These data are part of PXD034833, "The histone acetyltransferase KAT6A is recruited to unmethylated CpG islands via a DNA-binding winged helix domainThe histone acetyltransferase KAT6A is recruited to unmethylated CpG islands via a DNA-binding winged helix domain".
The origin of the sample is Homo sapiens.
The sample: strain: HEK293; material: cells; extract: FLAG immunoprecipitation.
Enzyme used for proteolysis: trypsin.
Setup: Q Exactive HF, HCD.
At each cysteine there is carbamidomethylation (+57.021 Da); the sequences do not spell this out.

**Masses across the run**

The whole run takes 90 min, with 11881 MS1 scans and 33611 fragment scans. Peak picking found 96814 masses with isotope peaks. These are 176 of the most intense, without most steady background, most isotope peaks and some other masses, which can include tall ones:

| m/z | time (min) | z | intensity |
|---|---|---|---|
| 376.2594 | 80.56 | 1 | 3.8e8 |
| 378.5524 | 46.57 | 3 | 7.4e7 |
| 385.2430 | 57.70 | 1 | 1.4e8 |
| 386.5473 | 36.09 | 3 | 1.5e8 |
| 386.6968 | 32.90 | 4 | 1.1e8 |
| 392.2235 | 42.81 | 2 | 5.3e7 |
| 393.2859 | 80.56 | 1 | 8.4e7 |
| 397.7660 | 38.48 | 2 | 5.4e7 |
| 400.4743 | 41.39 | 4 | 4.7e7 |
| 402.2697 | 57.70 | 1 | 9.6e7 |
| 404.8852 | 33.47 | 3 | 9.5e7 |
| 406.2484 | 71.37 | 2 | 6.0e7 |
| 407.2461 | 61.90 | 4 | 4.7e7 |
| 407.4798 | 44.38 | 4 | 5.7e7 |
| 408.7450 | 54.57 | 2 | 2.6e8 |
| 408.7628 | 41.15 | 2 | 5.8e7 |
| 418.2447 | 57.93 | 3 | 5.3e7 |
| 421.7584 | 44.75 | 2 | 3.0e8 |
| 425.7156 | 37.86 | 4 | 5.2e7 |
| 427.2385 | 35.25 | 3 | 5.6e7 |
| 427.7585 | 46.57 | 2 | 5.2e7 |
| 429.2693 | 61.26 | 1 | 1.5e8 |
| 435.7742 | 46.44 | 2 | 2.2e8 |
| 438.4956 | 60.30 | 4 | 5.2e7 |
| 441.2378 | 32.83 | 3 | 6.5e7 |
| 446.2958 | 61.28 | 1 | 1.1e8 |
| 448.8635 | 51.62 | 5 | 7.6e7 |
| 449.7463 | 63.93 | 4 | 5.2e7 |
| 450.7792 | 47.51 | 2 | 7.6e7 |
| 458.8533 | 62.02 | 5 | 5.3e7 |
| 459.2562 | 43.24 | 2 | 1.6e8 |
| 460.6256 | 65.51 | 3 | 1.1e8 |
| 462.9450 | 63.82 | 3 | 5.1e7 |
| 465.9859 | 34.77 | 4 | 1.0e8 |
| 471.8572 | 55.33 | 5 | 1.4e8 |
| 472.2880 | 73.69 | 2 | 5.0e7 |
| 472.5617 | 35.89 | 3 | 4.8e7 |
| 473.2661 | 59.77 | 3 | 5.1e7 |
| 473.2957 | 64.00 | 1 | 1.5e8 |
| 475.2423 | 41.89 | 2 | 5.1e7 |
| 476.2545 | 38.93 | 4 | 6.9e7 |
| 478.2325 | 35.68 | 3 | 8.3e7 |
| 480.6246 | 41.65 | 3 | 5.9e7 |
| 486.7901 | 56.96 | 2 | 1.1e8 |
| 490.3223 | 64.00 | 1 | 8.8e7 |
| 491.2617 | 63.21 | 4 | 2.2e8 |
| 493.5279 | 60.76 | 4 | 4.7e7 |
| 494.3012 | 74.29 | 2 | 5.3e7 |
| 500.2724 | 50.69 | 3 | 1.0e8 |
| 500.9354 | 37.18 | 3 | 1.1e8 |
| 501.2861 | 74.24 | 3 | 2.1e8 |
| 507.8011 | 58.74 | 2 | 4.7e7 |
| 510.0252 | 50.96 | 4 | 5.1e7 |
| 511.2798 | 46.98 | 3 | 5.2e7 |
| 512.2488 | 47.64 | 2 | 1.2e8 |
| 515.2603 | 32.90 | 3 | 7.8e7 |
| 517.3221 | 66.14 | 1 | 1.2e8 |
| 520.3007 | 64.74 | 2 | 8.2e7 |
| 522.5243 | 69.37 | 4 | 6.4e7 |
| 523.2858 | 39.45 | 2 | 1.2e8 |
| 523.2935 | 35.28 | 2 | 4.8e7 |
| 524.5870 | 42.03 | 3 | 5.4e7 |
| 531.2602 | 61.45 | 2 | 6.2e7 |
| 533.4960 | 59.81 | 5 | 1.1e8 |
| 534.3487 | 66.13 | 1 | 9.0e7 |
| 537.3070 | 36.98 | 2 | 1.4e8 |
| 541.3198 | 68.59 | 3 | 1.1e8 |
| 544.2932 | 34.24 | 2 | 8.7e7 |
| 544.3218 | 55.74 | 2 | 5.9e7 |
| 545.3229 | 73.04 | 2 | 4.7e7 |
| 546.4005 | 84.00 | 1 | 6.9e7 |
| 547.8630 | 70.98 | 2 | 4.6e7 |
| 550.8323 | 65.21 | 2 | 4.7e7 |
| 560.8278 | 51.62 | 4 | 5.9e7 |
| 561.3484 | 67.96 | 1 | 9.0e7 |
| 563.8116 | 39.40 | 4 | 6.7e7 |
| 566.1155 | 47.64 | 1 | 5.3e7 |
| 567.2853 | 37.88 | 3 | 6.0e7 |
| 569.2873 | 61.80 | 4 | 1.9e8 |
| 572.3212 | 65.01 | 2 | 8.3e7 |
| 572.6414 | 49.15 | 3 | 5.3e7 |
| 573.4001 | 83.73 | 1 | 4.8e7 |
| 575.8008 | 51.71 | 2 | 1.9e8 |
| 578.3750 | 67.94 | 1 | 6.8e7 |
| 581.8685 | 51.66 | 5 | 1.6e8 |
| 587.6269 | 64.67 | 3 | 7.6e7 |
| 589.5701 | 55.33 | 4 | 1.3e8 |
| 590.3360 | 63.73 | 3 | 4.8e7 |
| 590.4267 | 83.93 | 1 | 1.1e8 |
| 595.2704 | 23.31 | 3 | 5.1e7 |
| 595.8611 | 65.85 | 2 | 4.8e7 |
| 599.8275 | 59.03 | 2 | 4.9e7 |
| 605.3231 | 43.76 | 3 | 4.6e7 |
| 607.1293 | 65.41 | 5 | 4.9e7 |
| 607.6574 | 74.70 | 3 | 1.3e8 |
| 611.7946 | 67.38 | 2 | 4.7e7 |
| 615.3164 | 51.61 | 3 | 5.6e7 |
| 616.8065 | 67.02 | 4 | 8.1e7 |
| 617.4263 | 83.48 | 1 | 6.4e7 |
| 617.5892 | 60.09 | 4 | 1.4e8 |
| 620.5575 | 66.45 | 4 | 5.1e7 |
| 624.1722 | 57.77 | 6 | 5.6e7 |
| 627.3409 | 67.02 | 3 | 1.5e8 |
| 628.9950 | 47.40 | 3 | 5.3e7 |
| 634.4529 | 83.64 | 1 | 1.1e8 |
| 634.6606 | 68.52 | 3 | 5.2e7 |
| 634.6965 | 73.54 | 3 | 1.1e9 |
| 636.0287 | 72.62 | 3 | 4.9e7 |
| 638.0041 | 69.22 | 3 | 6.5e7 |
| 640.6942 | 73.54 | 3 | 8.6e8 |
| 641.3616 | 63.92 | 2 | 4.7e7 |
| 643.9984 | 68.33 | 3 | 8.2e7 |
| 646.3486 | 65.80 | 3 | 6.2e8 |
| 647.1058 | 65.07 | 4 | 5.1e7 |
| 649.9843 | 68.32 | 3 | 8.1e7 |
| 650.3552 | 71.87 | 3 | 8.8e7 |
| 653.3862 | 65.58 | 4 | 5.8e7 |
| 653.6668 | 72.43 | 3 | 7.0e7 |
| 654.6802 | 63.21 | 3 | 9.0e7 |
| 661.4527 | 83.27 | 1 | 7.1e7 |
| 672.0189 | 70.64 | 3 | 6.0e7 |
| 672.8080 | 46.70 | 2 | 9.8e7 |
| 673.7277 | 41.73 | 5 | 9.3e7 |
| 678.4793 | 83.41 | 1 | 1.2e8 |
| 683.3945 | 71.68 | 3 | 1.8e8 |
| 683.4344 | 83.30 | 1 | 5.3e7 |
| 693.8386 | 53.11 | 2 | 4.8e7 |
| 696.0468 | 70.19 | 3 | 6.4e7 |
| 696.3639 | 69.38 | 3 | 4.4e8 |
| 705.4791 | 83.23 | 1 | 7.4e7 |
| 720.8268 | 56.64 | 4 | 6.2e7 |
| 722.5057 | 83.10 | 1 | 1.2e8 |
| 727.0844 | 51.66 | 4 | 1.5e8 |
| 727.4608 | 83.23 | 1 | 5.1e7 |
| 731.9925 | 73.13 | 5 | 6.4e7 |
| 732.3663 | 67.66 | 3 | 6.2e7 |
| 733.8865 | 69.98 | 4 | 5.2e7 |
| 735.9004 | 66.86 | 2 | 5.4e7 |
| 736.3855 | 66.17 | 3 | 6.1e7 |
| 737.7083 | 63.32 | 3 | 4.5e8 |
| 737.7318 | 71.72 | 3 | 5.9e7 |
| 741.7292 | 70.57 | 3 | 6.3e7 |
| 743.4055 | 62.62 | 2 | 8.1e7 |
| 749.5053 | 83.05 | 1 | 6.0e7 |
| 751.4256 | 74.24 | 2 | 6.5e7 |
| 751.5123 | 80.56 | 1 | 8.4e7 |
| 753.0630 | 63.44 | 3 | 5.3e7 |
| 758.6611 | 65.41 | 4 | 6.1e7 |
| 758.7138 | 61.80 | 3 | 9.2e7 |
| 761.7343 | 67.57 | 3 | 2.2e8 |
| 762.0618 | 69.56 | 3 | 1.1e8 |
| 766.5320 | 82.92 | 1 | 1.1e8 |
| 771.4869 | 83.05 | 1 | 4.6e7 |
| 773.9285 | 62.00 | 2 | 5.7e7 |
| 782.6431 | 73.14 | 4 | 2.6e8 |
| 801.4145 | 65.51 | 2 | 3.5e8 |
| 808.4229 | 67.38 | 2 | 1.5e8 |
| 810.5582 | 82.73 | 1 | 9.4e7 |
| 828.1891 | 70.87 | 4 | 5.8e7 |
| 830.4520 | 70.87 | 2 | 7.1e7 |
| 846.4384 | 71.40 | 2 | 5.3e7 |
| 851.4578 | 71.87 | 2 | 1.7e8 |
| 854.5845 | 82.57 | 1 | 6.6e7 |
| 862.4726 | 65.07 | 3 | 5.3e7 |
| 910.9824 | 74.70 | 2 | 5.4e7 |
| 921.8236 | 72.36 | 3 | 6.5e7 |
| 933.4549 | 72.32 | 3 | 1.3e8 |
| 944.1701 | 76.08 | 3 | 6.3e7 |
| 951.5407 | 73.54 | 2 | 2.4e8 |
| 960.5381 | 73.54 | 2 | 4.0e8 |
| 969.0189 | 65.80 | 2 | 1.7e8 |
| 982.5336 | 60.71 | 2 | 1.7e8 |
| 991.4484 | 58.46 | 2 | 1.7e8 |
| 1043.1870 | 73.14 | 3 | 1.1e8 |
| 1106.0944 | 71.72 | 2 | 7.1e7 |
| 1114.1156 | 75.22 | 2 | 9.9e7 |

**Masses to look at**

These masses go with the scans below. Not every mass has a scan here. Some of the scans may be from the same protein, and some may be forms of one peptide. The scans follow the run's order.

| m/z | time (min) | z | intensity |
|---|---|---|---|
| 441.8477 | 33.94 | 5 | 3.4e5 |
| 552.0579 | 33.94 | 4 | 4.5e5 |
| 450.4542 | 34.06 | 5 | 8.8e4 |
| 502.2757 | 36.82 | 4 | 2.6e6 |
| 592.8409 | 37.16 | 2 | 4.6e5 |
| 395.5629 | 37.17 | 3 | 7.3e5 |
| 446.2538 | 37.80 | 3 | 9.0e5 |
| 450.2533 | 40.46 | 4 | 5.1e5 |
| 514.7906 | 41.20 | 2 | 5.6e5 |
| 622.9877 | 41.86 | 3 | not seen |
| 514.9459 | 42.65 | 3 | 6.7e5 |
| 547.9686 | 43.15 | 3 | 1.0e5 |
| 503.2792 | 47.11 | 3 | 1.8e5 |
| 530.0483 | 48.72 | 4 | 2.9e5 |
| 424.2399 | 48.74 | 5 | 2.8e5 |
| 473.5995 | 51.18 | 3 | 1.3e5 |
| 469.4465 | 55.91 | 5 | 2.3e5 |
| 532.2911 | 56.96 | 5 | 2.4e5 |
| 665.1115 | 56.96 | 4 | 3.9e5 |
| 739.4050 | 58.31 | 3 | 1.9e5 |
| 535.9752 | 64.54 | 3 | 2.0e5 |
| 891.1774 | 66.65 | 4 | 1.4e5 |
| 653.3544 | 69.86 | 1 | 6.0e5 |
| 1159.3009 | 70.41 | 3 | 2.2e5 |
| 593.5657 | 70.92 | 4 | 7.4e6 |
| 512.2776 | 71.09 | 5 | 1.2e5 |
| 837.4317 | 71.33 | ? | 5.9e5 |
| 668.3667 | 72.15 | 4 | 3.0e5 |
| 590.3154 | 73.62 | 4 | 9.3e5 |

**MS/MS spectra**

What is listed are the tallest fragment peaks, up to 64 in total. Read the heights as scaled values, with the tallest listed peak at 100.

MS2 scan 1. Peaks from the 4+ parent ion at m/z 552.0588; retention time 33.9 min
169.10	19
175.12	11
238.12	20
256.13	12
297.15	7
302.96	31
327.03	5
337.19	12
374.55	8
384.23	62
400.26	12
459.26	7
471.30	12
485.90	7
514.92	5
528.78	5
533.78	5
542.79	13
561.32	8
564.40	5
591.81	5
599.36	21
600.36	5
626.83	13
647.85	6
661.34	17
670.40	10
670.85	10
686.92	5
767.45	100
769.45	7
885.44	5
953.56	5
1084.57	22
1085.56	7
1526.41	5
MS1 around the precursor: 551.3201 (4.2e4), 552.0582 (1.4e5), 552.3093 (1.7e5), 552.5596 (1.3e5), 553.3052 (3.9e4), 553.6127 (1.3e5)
Fragment annotation: 175.12 y1; 400.26 y3; 471.30 y4; 599.36 y5; 670.40 y6; 767.45 y7; 384.23 y7(2+); 953.56 y9; 561.32 y11(2+); 374.55 y11(3+); 1084.57 b11; 542.79 b11(2+); 626.83 b13(2+); 533.78 b11-H2O(2+); 661.34 b14-H2O(2+); 169.10 internal-AP; 238.12 internal-PAS-H2O; 256.13 internal-PAS
Proposed peptides:
1. AKDQTKAQAAAPASVPAQAPKR, probability 0.90
Protein: Large ribosomal subunit protein eL29 (RPL29, P47914)

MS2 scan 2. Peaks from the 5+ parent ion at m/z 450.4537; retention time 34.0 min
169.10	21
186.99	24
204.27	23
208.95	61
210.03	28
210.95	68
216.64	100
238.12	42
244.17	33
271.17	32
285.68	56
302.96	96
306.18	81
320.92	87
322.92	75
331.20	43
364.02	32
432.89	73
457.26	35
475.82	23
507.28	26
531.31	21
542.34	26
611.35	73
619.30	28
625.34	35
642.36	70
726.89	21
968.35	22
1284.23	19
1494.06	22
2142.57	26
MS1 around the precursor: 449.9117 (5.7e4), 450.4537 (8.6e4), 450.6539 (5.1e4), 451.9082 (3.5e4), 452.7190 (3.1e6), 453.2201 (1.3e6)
Fragment annotation: 244.17 y2; 611.35 y6; 306.18 y6(2+); 642.36 b6; 625.34 b6-NH3
Proposed peptides:
1. AKAKDQTKAQAAAPASVPAQAPK, probability 0.60
2. anything else, probability 0.40
Protein: Large ribosomal subunit protein eL29 (RPL29, P47914), if the peptide is right

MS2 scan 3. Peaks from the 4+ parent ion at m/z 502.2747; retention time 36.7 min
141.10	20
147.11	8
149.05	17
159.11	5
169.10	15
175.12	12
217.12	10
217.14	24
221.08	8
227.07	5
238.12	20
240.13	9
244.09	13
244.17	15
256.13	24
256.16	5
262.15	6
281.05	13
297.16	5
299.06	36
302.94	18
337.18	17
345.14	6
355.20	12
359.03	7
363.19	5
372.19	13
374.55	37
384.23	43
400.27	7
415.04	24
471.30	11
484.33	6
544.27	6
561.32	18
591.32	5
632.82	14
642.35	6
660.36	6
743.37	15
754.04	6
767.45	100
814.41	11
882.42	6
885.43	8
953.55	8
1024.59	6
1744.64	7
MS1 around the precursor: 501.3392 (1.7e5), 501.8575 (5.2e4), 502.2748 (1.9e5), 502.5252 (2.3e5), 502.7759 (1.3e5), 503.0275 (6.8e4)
Compared with scan 1, the neutral mass is about 199.14 Da lighter. The peaks in common include that scan's y1, y3, y4, y7, y7(2+), y9, y11(2+) and y11(3+).
Fragment annotation: 175.12 y1; 400.27 y3; 471.30 y4; 767.45 y7; 384.23 y7(2+); 953.55 y9; 1024.59 y10; 561.32 y11(2+); 374.55 y11(3+); 244.09 b2; 345.14 b3; 544.27 b5; 743.37 b7; 372.19 b7(2+); 814.41 b8; 227.07 b2-NH3; 363.19 b7-H2O(2+); 141.10 internal-AP-CO; 169.10 internal-AP; 238.12 internal-PAS-H2O; 240.13 internal-AAP; 256.13 internal-PAS; 297.16 internal-PAQ; 355.20 internal-PASV
Proposed peptides:
1. DQTKAQAAAPASVPAQAPKR, probability 0.99
Protein: Large ribosomal subunit protein eL29 (RPL29, P47914)

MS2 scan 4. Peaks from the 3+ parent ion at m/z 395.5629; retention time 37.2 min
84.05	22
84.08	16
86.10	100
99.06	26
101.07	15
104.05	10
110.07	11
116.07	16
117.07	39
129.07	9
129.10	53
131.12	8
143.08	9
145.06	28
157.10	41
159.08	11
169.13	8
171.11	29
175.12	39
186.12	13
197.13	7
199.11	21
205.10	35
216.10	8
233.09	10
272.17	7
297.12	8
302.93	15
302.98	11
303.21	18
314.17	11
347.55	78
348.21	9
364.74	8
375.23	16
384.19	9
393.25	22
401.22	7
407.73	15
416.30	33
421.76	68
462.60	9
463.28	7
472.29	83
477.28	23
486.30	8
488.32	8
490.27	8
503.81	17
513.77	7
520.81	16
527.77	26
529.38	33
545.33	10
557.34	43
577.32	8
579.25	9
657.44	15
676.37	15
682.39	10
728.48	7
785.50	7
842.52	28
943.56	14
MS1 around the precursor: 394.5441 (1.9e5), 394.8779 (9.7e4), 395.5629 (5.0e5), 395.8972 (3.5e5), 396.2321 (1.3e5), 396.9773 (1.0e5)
Fragment annotation: 175.12 y1; 303.21 y2; 416.30 y3; 529.38 y4; 657.44 y5; 728.48 y6; 364.74 y6(2+); 785.50 y7; 393.25 y7(2+); 842.52 y8; 421.76 y8(2+); 472.29 y9(2+); 520.81 y10(2+); 347.55 y10(3+); 145.06 b2; 463.28 y9-H2O(2+); 117.07 a2; 129.07 internal-GA; 159.08 internal-TG; 171.11 internal-PT-CO; 199.11 internal-PT; 216.10 internal-TGG; 384.19 internal-PTGGA; 84.05 imm Q-NH3; 84.08 imm K-NH3; 86.10 imm L/I; 101.07 imm Q
Proposed peptides:
1. GSPTGGAQLLKR, probability 0.99
Protein: Ribosomal RNA processing protein 1 homolog B (RRP1B, Q14684)

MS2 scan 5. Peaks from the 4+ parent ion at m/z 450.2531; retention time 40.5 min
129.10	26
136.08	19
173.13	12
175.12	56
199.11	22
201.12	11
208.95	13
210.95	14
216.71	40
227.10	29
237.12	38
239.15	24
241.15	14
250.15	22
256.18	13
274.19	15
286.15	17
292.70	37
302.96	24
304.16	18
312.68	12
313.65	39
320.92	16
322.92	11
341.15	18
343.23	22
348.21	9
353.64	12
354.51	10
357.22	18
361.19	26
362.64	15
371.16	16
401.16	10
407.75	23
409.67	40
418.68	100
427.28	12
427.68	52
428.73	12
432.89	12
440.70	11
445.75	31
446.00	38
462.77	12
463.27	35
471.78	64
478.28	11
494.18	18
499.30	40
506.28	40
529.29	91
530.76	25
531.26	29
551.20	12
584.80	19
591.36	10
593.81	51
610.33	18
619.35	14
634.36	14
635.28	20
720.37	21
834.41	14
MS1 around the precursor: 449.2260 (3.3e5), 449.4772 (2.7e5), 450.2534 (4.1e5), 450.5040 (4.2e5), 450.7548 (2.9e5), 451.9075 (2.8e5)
Fragment annotation: 175.12 y1; 343.23 y5(2+); 407.75 y6(2+); 471.78 y7(2+); 529.29 y8(2+); 593.81 y9(2+); 256.18 b2; 499.30 b4; 250.15 b4(2+); 428.73 b7(2+); 427.28 y3-NH3; 462.77 y7-H2O(2+); 463.27 y7-NH3(2+); 584.80 y9-H2O(2+); 239.15 b2-NH3; 241.15 b4-H2O(2+); 445.75 prec-H2O(4+); 446.00 prec-NH3(4+); 357.22 internal-KDL
Proposed peptides:
1. VRKDLEDQEQLLRR, probability 0.99
Protein: DNA polymerase delta catalytic subunit (POLD1, P28340)

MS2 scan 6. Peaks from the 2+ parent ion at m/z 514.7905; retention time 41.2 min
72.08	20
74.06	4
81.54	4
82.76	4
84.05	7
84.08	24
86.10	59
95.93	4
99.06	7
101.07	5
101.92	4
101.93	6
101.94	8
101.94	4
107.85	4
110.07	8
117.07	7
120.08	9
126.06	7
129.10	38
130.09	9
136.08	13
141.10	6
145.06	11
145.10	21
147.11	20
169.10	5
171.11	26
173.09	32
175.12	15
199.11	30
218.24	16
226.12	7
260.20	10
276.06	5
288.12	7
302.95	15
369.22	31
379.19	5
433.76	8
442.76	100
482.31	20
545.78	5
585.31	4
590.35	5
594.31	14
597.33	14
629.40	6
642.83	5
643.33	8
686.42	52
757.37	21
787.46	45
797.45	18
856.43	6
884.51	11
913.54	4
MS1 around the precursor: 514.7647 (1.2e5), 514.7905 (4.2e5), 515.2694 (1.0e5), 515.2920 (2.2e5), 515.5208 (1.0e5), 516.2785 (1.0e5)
Compared with scan 4, the neutral mass is about 156.10 Da lighter. Shared peaks include that scan's b2. Moved by the same mass, divided by the ion's charge: that scan's y2 to 147.11 (y1 here), y3 to 260.20 (y2 here), y7 to 629.40 (y6 here), y8 to 686.42 (y7 here), y10(2+) to 442.76 (y9(2+) here).
Fragment annotation: 147.11 y1; 260.20 y2; 629.40 y6; 686.42 y7; 787.46 y8; 884.51 y9; 442.76 y9(2+); 145.06 b2; 129.10 y1-H2O; 130.09 y1-NH3; 433.76 y9-H2O(2+); 117.07 a2; 74.06 imm T; 84.05 imm Q-NH3; 84.08 imm K-NH3; 86.10 imm L/I; 101.07 imm Q
Proposed peptides:
1. GSPTGGAQLLK, probability 0.99
Protein: Ribosomal RNA processing protein 1 homolog B (RRP1B, Q14684)

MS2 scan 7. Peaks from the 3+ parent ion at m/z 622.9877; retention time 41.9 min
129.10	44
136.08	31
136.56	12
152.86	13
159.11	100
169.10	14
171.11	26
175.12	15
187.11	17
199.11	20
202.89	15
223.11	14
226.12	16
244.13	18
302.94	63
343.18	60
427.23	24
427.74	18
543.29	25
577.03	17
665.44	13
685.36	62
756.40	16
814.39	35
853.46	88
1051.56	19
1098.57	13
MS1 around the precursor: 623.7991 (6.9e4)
Fragment annotation: no ion series assigned
Proposed peptides: unassigned

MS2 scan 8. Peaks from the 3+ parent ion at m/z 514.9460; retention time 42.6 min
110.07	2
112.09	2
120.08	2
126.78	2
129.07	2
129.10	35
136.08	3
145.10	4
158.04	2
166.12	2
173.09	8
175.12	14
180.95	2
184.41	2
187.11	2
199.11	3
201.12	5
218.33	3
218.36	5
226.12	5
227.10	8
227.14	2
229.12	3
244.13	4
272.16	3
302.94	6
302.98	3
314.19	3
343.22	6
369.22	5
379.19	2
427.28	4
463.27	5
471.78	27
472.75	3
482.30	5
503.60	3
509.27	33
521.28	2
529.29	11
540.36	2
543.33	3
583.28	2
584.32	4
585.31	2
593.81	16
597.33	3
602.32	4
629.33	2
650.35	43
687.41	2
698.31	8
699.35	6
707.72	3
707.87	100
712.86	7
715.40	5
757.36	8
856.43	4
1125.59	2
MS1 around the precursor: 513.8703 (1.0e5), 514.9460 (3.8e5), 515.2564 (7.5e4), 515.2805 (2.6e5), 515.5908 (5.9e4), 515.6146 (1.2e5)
Relative to scan 5, this peptide measures about 255.17 Da lighter. Recurring here: scan 5's y1, y5(2+), y7(2+), y8(2+) and y9(2+). Shifted by that mass: that scan's b4 to 244.13 (b2 here).
Fragment annotation: 175.12 y1; 166.12 y2(2+); 343.22 y5(2+); 471.78 y7(2+); 529.29 y8(2+); 593.81 y9(2+); 650.35 y10(2+); 707.87 y11(2+); 244.13 b2; 314.19 y2-NH3; 427.28 y3-NH3; 540.36 y4-NH3; 463.27 y7-NH3(2+); 699.35 y11-NH3(2+); 226.12 b2-H2O; 227.10 b2-NH3; 509.27 prec-NH3(3+); 201.12 internal-DL-CO; 229.12 internal-DL; 112.09 imm R-NH3
Proposed peptides:
1. KDLEDQEQLLRR, probability 0.99
Protein: DNA polymerase delta catalytic subunit (POLD1, P28340)

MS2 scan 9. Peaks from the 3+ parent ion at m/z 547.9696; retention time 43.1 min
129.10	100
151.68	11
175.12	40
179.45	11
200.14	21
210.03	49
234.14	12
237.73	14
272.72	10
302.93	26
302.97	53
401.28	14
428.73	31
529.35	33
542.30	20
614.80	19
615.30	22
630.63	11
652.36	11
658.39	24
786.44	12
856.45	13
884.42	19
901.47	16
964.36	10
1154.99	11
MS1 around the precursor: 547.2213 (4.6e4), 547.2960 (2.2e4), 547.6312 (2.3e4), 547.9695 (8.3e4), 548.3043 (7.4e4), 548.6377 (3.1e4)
Fragment annotation: 175.12 y1; 401.28 y3; 529.35 y4; 658.39 y5; 786.44 y6; 901.47 y7; 856.45 b7; 428.73 b7(2+); 542.30 prec-NH3(3+)
Proposed peptides:
1. VRKDLEDQEQLLR, probability 0.99
Protein: DNA polymerase delta catalytic subunit (POLD1, P28340)

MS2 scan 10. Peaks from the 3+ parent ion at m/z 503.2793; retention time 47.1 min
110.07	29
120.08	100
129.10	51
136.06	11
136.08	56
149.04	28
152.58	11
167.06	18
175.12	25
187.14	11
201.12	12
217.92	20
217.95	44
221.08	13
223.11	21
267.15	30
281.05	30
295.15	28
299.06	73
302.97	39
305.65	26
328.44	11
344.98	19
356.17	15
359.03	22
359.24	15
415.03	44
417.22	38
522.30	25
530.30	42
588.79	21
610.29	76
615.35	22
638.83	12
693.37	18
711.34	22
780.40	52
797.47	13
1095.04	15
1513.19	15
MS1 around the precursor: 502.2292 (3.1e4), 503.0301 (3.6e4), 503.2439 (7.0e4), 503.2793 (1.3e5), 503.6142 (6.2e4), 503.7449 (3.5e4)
Fragment annotation: 175.12 y1; 417.22 y3; 530.30 y4; 693.37 y5; 780.40 y6; 615.35 b6; 136.08 imm Y
Proposed peptides:
1. TKNISAISYINQR, probability 0.99
Protein: RNA polymerase-associated protein RTF1 homolog (RTF1, Q92541)

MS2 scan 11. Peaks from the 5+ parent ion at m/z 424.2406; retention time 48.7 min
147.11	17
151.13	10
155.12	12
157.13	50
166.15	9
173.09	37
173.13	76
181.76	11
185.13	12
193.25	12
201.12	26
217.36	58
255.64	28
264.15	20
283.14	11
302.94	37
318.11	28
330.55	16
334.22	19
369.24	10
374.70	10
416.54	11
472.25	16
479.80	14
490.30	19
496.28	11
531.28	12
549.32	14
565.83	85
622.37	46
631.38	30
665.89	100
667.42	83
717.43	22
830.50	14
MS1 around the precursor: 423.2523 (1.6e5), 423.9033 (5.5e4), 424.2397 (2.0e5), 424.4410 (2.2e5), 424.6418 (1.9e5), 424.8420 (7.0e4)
Fragment annotation: 147.11 y1; 490.30 y4; 717.43 y6; 830.50 y7; 479.80 y8(2+); 565.83 y10(2+); 622.37 y11(2+); 665.89 y12(2+); 549.32 y15(3+); 472.25 b5
Proposed peptides:
1. AKSQGMALSLGDKINLSQKK, probability 0.90
Protein: Coatomer subunit beta (COPB1, P53618)

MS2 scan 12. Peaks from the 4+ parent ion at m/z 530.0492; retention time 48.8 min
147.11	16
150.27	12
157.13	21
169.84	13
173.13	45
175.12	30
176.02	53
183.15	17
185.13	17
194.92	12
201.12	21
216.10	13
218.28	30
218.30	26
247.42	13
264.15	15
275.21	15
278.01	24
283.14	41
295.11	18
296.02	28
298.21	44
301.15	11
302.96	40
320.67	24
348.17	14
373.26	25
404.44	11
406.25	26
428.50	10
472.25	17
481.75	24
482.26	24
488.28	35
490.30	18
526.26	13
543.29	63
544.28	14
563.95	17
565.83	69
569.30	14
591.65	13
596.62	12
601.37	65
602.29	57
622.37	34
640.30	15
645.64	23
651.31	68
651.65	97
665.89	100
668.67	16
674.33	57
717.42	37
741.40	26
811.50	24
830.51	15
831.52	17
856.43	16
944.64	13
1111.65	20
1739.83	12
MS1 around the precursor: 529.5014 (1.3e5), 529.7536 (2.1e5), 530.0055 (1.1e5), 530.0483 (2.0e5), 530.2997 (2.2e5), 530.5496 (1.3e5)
Same neutral mass as scan 11, at another charge and at about the same time. Shared peaks include that scan's b5, y1, y4, y6, y7, y10(2+), y11(2+) and y12(2+).
Fragment annotation: 147.11 y1; 275.21 y2; 490.30 y4; 717.42 y6; 830.51 y7; 565.83 y10(2+); 622.37 y11(2+); 665.89 y12(2+); 472.25 b5; 674.33 b7; 543.29 b16(3+); 856.43 b9-H2O; 301.15 internal-GDK
Proposed peptides:
1. AKSQGMALSLGDKINLSQKK, probability 0.98
Protein: Coatomer subunit beta (COPB1, P53618)

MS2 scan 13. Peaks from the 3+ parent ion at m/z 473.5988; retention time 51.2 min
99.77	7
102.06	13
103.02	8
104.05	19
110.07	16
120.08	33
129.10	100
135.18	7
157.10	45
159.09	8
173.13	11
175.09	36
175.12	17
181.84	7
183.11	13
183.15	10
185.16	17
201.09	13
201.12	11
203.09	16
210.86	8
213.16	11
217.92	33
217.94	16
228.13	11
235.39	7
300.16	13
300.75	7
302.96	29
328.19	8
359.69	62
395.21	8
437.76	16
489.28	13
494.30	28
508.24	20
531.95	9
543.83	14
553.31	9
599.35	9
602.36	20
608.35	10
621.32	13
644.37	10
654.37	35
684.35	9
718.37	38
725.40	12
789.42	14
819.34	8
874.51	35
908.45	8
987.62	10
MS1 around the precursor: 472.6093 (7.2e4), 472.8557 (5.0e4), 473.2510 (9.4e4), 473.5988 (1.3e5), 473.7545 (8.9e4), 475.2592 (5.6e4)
Fragment annotation: 175.12 y1; 489.28 y4; 602.36 y5; 874.51 y8; 437.76 y8(2+); 494.30 y9(2+); 543.83 y10(2+); 608.35 y11(2+); 203.09 b2; 599.35 y11-H2O(2+); 175.09 a2; 300.16 internal-AEV; 102.06 imm E; 104.05 imm M
Proposed peptides:
1. MAEVIGSKLNISR picked at isotope +1, probability 0.99
Protein: Midasin (MDN1, Q9NU22)

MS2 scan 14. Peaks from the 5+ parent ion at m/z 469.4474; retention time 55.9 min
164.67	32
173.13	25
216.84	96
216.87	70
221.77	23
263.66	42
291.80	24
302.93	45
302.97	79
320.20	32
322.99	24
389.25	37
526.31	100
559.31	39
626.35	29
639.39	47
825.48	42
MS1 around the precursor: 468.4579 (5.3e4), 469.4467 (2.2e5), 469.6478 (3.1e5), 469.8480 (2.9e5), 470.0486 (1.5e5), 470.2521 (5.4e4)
Fragment annotation: 389.25 y3; 526.31 y4; 263.66 y4(2+); 639.39 y5; 320.20 y5(2+); 825.48 y7; 626.35 y11(2+); 559.31 y15(3+)
Proposed peptides:
1. KHDEASSLSHPDLTSVIHLTR, probability 0.90
Protein: Midasin (MDN1, Q9NU22)

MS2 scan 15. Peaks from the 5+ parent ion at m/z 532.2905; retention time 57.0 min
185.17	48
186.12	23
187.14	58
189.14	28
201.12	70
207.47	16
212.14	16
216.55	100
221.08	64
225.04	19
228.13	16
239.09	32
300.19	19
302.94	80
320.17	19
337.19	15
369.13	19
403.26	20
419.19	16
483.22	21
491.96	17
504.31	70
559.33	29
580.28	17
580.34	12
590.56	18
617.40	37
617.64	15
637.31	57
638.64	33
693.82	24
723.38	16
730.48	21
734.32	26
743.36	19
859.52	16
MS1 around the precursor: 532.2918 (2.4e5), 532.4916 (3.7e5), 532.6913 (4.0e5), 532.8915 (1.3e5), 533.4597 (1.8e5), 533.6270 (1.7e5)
Fragment annotation: 403.26 y4; 504.31 y5; 617.40 y6; 730.48 y7; 859.52 y8; 201.12 b2; 300.19 b3
Proposed peptides:
1. SLVLAEKGSPEDKDSEIELLTAGKK, probability 0.90
Protein: Midasin (MDN1, Q9NU22)

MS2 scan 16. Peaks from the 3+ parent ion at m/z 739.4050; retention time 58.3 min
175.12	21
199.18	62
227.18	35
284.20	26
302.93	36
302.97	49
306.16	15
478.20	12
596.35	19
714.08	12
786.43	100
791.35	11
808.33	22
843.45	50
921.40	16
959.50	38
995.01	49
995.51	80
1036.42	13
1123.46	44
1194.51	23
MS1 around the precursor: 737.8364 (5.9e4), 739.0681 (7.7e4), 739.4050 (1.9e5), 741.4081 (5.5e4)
Fragment annotation: 175.12 y1; 786.43 y15(2+); 843.45 y16(2+); 959.50 y18(2+); 995.01 y19(2+); 227.18 b2; 199.18 a2; 995.51 y19(2+)+i
Proposed peptides:
1. ILATMNPGGDFGKKELSPALR picked at isotope +1, probability 0.90
Protein: Midasin (MDN1, Q9NU22)

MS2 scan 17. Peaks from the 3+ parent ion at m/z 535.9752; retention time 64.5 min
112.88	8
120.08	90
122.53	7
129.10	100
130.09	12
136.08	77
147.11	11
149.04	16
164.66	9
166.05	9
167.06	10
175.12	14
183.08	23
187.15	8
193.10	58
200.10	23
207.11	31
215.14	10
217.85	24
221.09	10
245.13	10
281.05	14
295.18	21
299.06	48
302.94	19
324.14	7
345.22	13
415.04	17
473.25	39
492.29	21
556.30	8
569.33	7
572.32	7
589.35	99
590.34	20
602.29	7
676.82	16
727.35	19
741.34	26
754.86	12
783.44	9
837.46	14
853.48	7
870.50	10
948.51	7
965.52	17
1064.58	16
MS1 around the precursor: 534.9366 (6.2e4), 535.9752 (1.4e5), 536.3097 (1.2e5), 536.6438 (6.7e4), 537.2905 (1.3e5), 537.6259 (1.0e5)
Fragment annotation: 175.12 y1; 345.22 y3; 492.29 y4; 589.35 y5; 295.18 y5(2+); 837.46 y7; 965.52 y8; 1064.58 y9; 200.10 b2; 870.50 b8; 572.32 y5-NH3; 183.08 b2-NH3; 853.48 b8-NH3; 120.08 imm F
Proposed peptides:
1. AQTLKVQTFPFLGR, probability 0.99
Protein: DNA polymerase delta catalytic subunit (POLD1, P28340)

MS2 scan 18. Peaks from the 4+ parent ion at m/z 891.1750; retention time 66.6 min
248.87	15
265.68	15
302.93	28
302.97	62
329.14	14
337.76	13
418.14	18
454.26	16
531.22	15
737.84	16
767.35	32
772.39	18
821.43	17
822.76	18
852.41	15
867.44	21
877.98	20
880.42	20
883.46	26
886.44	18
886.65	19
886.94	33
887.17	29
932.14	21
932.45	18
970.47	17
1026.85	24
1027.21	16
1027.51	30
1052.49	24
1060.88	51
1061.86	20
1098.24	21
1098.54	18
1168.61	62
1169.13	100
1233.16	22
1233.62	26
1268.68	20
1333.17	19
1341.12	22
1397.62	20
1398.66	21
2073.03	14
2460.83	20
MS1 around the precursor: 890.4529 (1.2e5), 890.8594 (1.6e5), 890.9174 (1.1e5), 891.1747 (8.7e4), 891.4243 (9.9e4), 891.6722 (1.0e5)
Fragment annotation: 852.41 y7; 1052.49 y9; 1341.12 y22(2+); 767.35 b6; 880.42 b7; 1397.62 b11; 886.65 prec-NH3(4+)
Proposed peptides:
1. HVCQEIISEWDEQERIAQEKAEQESGLYR picked at isotope +1, probability 0.60
2. anything else, probability 0.40
Protein: Midasin (MDN1, Q9NU22), if the peptide is right

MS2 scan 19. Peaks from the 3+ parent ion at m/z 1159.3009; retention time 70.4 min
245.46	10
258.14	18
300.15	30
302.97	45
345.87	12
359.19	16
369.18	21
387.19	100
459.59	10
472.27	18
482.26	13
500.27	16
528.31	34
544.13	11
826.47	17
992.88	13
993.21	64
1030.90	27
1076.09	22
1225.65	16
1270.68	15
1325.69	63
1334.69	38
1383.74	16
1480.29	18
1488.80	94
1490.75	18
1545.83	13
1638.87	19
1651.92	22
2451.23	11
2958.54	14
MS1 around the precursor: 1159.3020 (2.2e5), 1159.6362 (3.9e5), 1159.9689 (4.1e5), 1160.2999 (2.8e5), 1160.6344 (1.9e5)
Fragment annotation: 528.31 y5; 1325.69 y12; 1383.74 y25(2+); 1488.80 y27(2+); 258.14 b3; 387.19 b4; 500.27 b5; 1076.09 b20(2+); 1480.29 y27-NH3(2+); 369.18 b4-H2O; 482.26 b5-H2O; 359.19 a4; 472.27 a5; 300.15 internal-LGE
Proposed peptides:
1. SLGEIPIVESEIKKEAGELKPEEEITVGPVQK, probability 0.60
2. anything else, probability 0.40
Protein: Coatomer subunit beta (COPB1, P53618), if the peptide is right

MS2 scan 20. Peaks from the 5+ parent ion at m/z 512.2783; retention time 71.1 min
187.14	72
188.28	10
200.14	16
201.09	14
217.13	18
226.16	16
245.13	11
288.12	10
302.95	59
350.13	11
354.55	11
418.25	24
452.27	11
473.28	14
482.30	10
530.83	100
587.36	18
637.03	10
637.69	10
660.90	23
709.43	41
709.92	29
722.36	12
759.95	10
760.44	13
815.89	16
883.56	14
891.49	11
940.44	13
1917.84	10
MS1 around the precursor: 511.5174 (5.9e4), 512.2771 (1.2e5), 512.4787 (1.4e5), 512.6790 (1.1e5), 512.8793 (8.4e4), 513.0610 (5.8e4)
Fragment annotation: 418.25 y6(2+); 482.30 y7(2+); 530.83 y8(2+); 587.36 y9(2+); 660.90 y10(2+); 709.43 y11(2+); 473.28 y11(3+); 759.95 y12(2+); 637.03 y15(3+); 201.09 b2; 288.12 b3; 217.13 internal-PF-CO; 226.16 internal-PK; 245.13 internal-PF; 350.13 internal-SDF
Proposed peptides:
1. AESDFVKFDTPFLPKPLFFRR, probability 0.99
Protein: Ribosomal RNA processing protein 1 homolog B (RRP1B, Q14684)

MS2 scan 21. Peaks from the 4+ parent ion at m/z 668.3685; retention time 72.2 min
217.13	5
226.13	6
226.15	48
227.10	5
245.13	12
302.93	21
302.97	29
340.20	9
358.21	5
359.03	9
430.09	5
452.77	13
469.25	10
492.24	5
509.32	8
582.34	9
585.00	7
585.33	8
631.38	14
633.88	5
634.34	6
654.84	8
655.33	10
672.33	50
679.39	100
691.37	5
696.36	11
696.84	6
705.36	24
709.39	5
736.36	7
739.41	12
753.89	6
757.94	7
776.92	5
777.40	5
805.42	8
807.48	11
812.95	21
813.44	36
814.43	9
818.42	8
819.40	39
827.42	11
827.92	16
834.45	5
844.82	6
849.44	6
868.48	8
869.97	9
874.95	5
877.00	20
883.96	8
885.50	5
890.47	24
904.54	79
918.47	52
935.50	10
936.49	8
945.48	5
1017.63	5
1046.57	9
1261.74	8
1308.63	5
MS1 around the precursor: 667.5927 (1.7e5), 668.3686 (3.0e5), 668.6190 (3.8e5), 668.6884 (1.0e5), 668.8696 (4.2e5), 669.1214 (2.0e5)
Fragment annotation: 469.25 y3; 582.34 y4; 679.39 y5; 340.20 y5(2+); 807.48 y6; 904.54 y7; 452.77 y7(2+); 1017.63 y8; 509.32 y8(2+); 1261.74 y10; 631.38 y10(2+); 739.41 y12(2+); 812.95 y13(2+); 877.00 y14(2+); 585.00 y14(3+); 672.33 b6; 819.40 b7; 918.47 b8; 1046.57 b9; 654.84 b11(2+); 705.36 b12(2+); 753.89 b13(2+); 827.42 b14(2+); 883.96 b15(2+); 868.48 y14-NH3(2+); 696.36 b12-H2O(2+); 696.84 b12-NH3(2+); 818.42 b14-H2O(2+); 874.95 b15-H2O(2+); 890.47 a8; 217.13 internal-PF-CO; 226.15 internal-PK; 245.13 internal-PF; 358.21 internal-PFL; 492.24 internal-KFDT; 585.33 y14(3+)+i; 813.44 y13(2+)+i; 827.92 b14(2+)+i
Proposed peptides:
1. LRAESDFVKFDTPFLPKPLFFR, probability 0.99
Protein: Ribosomal RNA processing protein 1 homolog B (RRP1B, Q14684)

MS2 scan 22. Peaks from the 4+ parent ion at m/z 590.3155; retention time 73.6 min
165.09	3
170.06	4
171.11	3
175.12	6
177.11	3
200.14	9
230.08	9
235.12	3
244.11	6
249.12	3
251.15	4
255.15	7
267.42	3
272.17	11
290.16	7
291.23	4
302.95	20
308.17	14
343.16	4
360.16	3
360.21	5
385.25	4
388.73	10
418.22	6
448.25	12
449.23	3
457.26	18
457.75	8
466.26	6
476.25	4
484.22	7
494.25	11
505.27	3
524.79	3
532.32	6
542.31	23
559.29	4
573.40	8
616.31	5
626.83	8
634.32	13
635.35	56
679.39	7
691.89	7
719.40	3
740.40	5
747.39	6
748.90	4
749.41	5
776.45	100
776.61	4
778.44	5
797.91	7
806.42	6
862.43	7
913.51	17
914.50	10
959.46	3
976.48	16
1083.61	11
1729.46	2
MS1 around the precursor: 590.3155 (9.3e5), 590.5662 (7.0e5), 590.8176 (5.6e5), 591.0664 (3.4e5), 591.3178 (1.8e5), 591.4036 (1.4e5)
Fragment annotation: 175.12 y1; 272.17 y2; 385.25 y3; 532.32 y4; 679.39 y5; 776.45 y6; 388.73 y6(2+); 913.51 y7; 457.26 y7(2+); 1083.61 y9; 542.31 y9(2+); 635.35 y10(2+); 691.89 y11(2+); 806.42 y13(2+); 200.14 b2; 476.25 b4; 634.32 b6; 747.39 b7; 862.43 b8; 976.48 b9; 255.15 y2-NH3; 626.83 y10-NH3(2+); 740.40 y12-NH3(2+); 797.91 y13-NH3(2+); 559.29 b5-H2O; 616.31 b6-H2O; 959.46 b9-NH3; 171.11 internal-GI; 230.08 internal-DN; 235.12 internal-HP; 244.11 internal-WG; 249.12 internal-FT; 308.17 internal-GIH; 343.16 internal-IDN; 494.25 internal-WGIH
Proposed peptides:
1. AKEFTGIDNLWGIHPFFIPR, probability 0.99
Protein: Midasin (MDN1, Q9NU22)

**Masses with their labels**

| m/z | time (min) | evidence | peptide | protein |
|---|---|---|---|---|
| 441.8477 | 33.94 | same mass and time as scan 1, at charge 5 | AKDQTKAQAAAPASVPAQAPKR | RPL29 |
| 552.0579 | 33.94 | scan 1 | AKDQTKAQAAAPASVPAQAPKR | RPL29 |
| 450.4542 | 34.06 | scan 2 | AKAKDQTKAQAAAPASVPAQAPK (uncertain) | RPL29, if the peptide is right |
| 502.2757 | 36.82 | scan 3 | DQTKAQAAAPASVPAQAPKR | RPL29 |
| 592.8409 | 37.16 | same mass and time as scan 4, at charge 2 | GSPTGGAQLLKR | RRP1B |
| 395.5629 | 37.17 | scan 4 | GSPTGGAQLLKR | RRP1B |
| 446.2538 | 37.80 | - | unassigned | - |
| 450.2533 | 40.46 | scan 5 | VRKDLEDQEQLLRR | POLD1 |
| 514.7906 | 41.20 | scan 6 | GSPTGGAQLLK | RRP1B |
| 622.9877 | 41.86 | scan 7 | unassigned | - |
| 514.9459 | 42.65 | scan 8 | KDLEDQEQLLRR | POLD1 |
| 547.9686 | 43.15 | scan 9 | VRKDLEDQEQLLR | POLD1 |
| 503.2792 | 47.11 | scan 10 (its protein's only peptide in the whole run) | TKNISAISYINQR | RTF1 (rests on one peptide) |
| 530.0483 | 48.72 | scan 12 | AKSQGMALSLGDKINLSQKK | COPB1 |
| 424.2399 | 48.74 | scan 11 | AKSQGMALSLGDKINLSQKK | COPB1 |
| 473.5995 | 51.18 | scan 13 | MAEVIGSKLNISR picked at isotope +1 | MDN1 |
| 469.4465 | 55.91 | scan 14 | KHDEASSLSHPDLTSVIHLTR | MDN1 |
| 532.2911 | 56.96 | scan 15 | SLVLAEKGSPEDKDSEIELLTAGKK | MDN1 |
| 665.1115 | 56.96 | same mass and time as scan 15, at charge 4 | SLVLAEKGSPEDKDSEIELLTAGKK | MDN1 |
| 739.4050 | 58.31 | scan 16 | ILATMNPGGDFGKKELSPALR picked at isotope +1 | MDN1 |
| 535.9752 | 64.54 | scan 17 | AQTLKVQTFPFLGR | POLD1 |
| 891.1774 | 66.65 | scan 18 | HVCQEIISEWDEQERIAQEKAEQESGLYR picked at isotope +1 (uncertain) | MDN1, if the peptide is right |
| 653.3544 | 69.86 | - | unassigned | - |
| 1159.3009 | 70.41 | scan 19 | SLGEIPIVESEIKKEAGELKPEEEITVGPVQK (uncertain) | COPB1, if the peptide is right |
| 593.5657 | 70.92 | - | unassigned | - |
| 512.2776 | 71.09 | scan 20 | AESDFVKFDTPFLPKPLFFRR | RRP1B |
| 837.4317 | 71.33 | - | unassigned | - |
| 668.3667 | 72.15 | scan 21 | LRAESDFVKFDTPFLPKPLFFR | RRP1B |
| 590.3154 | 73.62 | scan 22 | AKEFTGIDNLWGIHPFFIPR | MDN1 |

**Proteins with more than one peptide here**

- Scans 1 and 3: 2 peptides of Large ribosomal subunit protein eL29 (RPL29, P47914). These scans cover residues 129-150 of its 159 residues. Scan 2 may belong here too.
- Scans 4, 6, 20 and 21: 4 peptides of Ribosomal RNA processing protein 1 homolog B (RRP1B, Q14684). These scans cover residues 512-523 and 636-658 of its 758 residues.
- Scans 5, 8, 9 and 17: 4 peptides of DNA polymerase delta catalytic subunit (POLD1, P28340). These scans cover residues 410-423 and 1085-1098 of its 1107 residues.
- Scans 13, 14, 15, 16 and 22: 5 peptides of Midasin (MDN1, Q9NU22). These scans cover residues 593-605, 1490-1514, 1517-1537, 1694-1713 and 2906-2926 of its 5596 residues. Scan 18 may belong here too.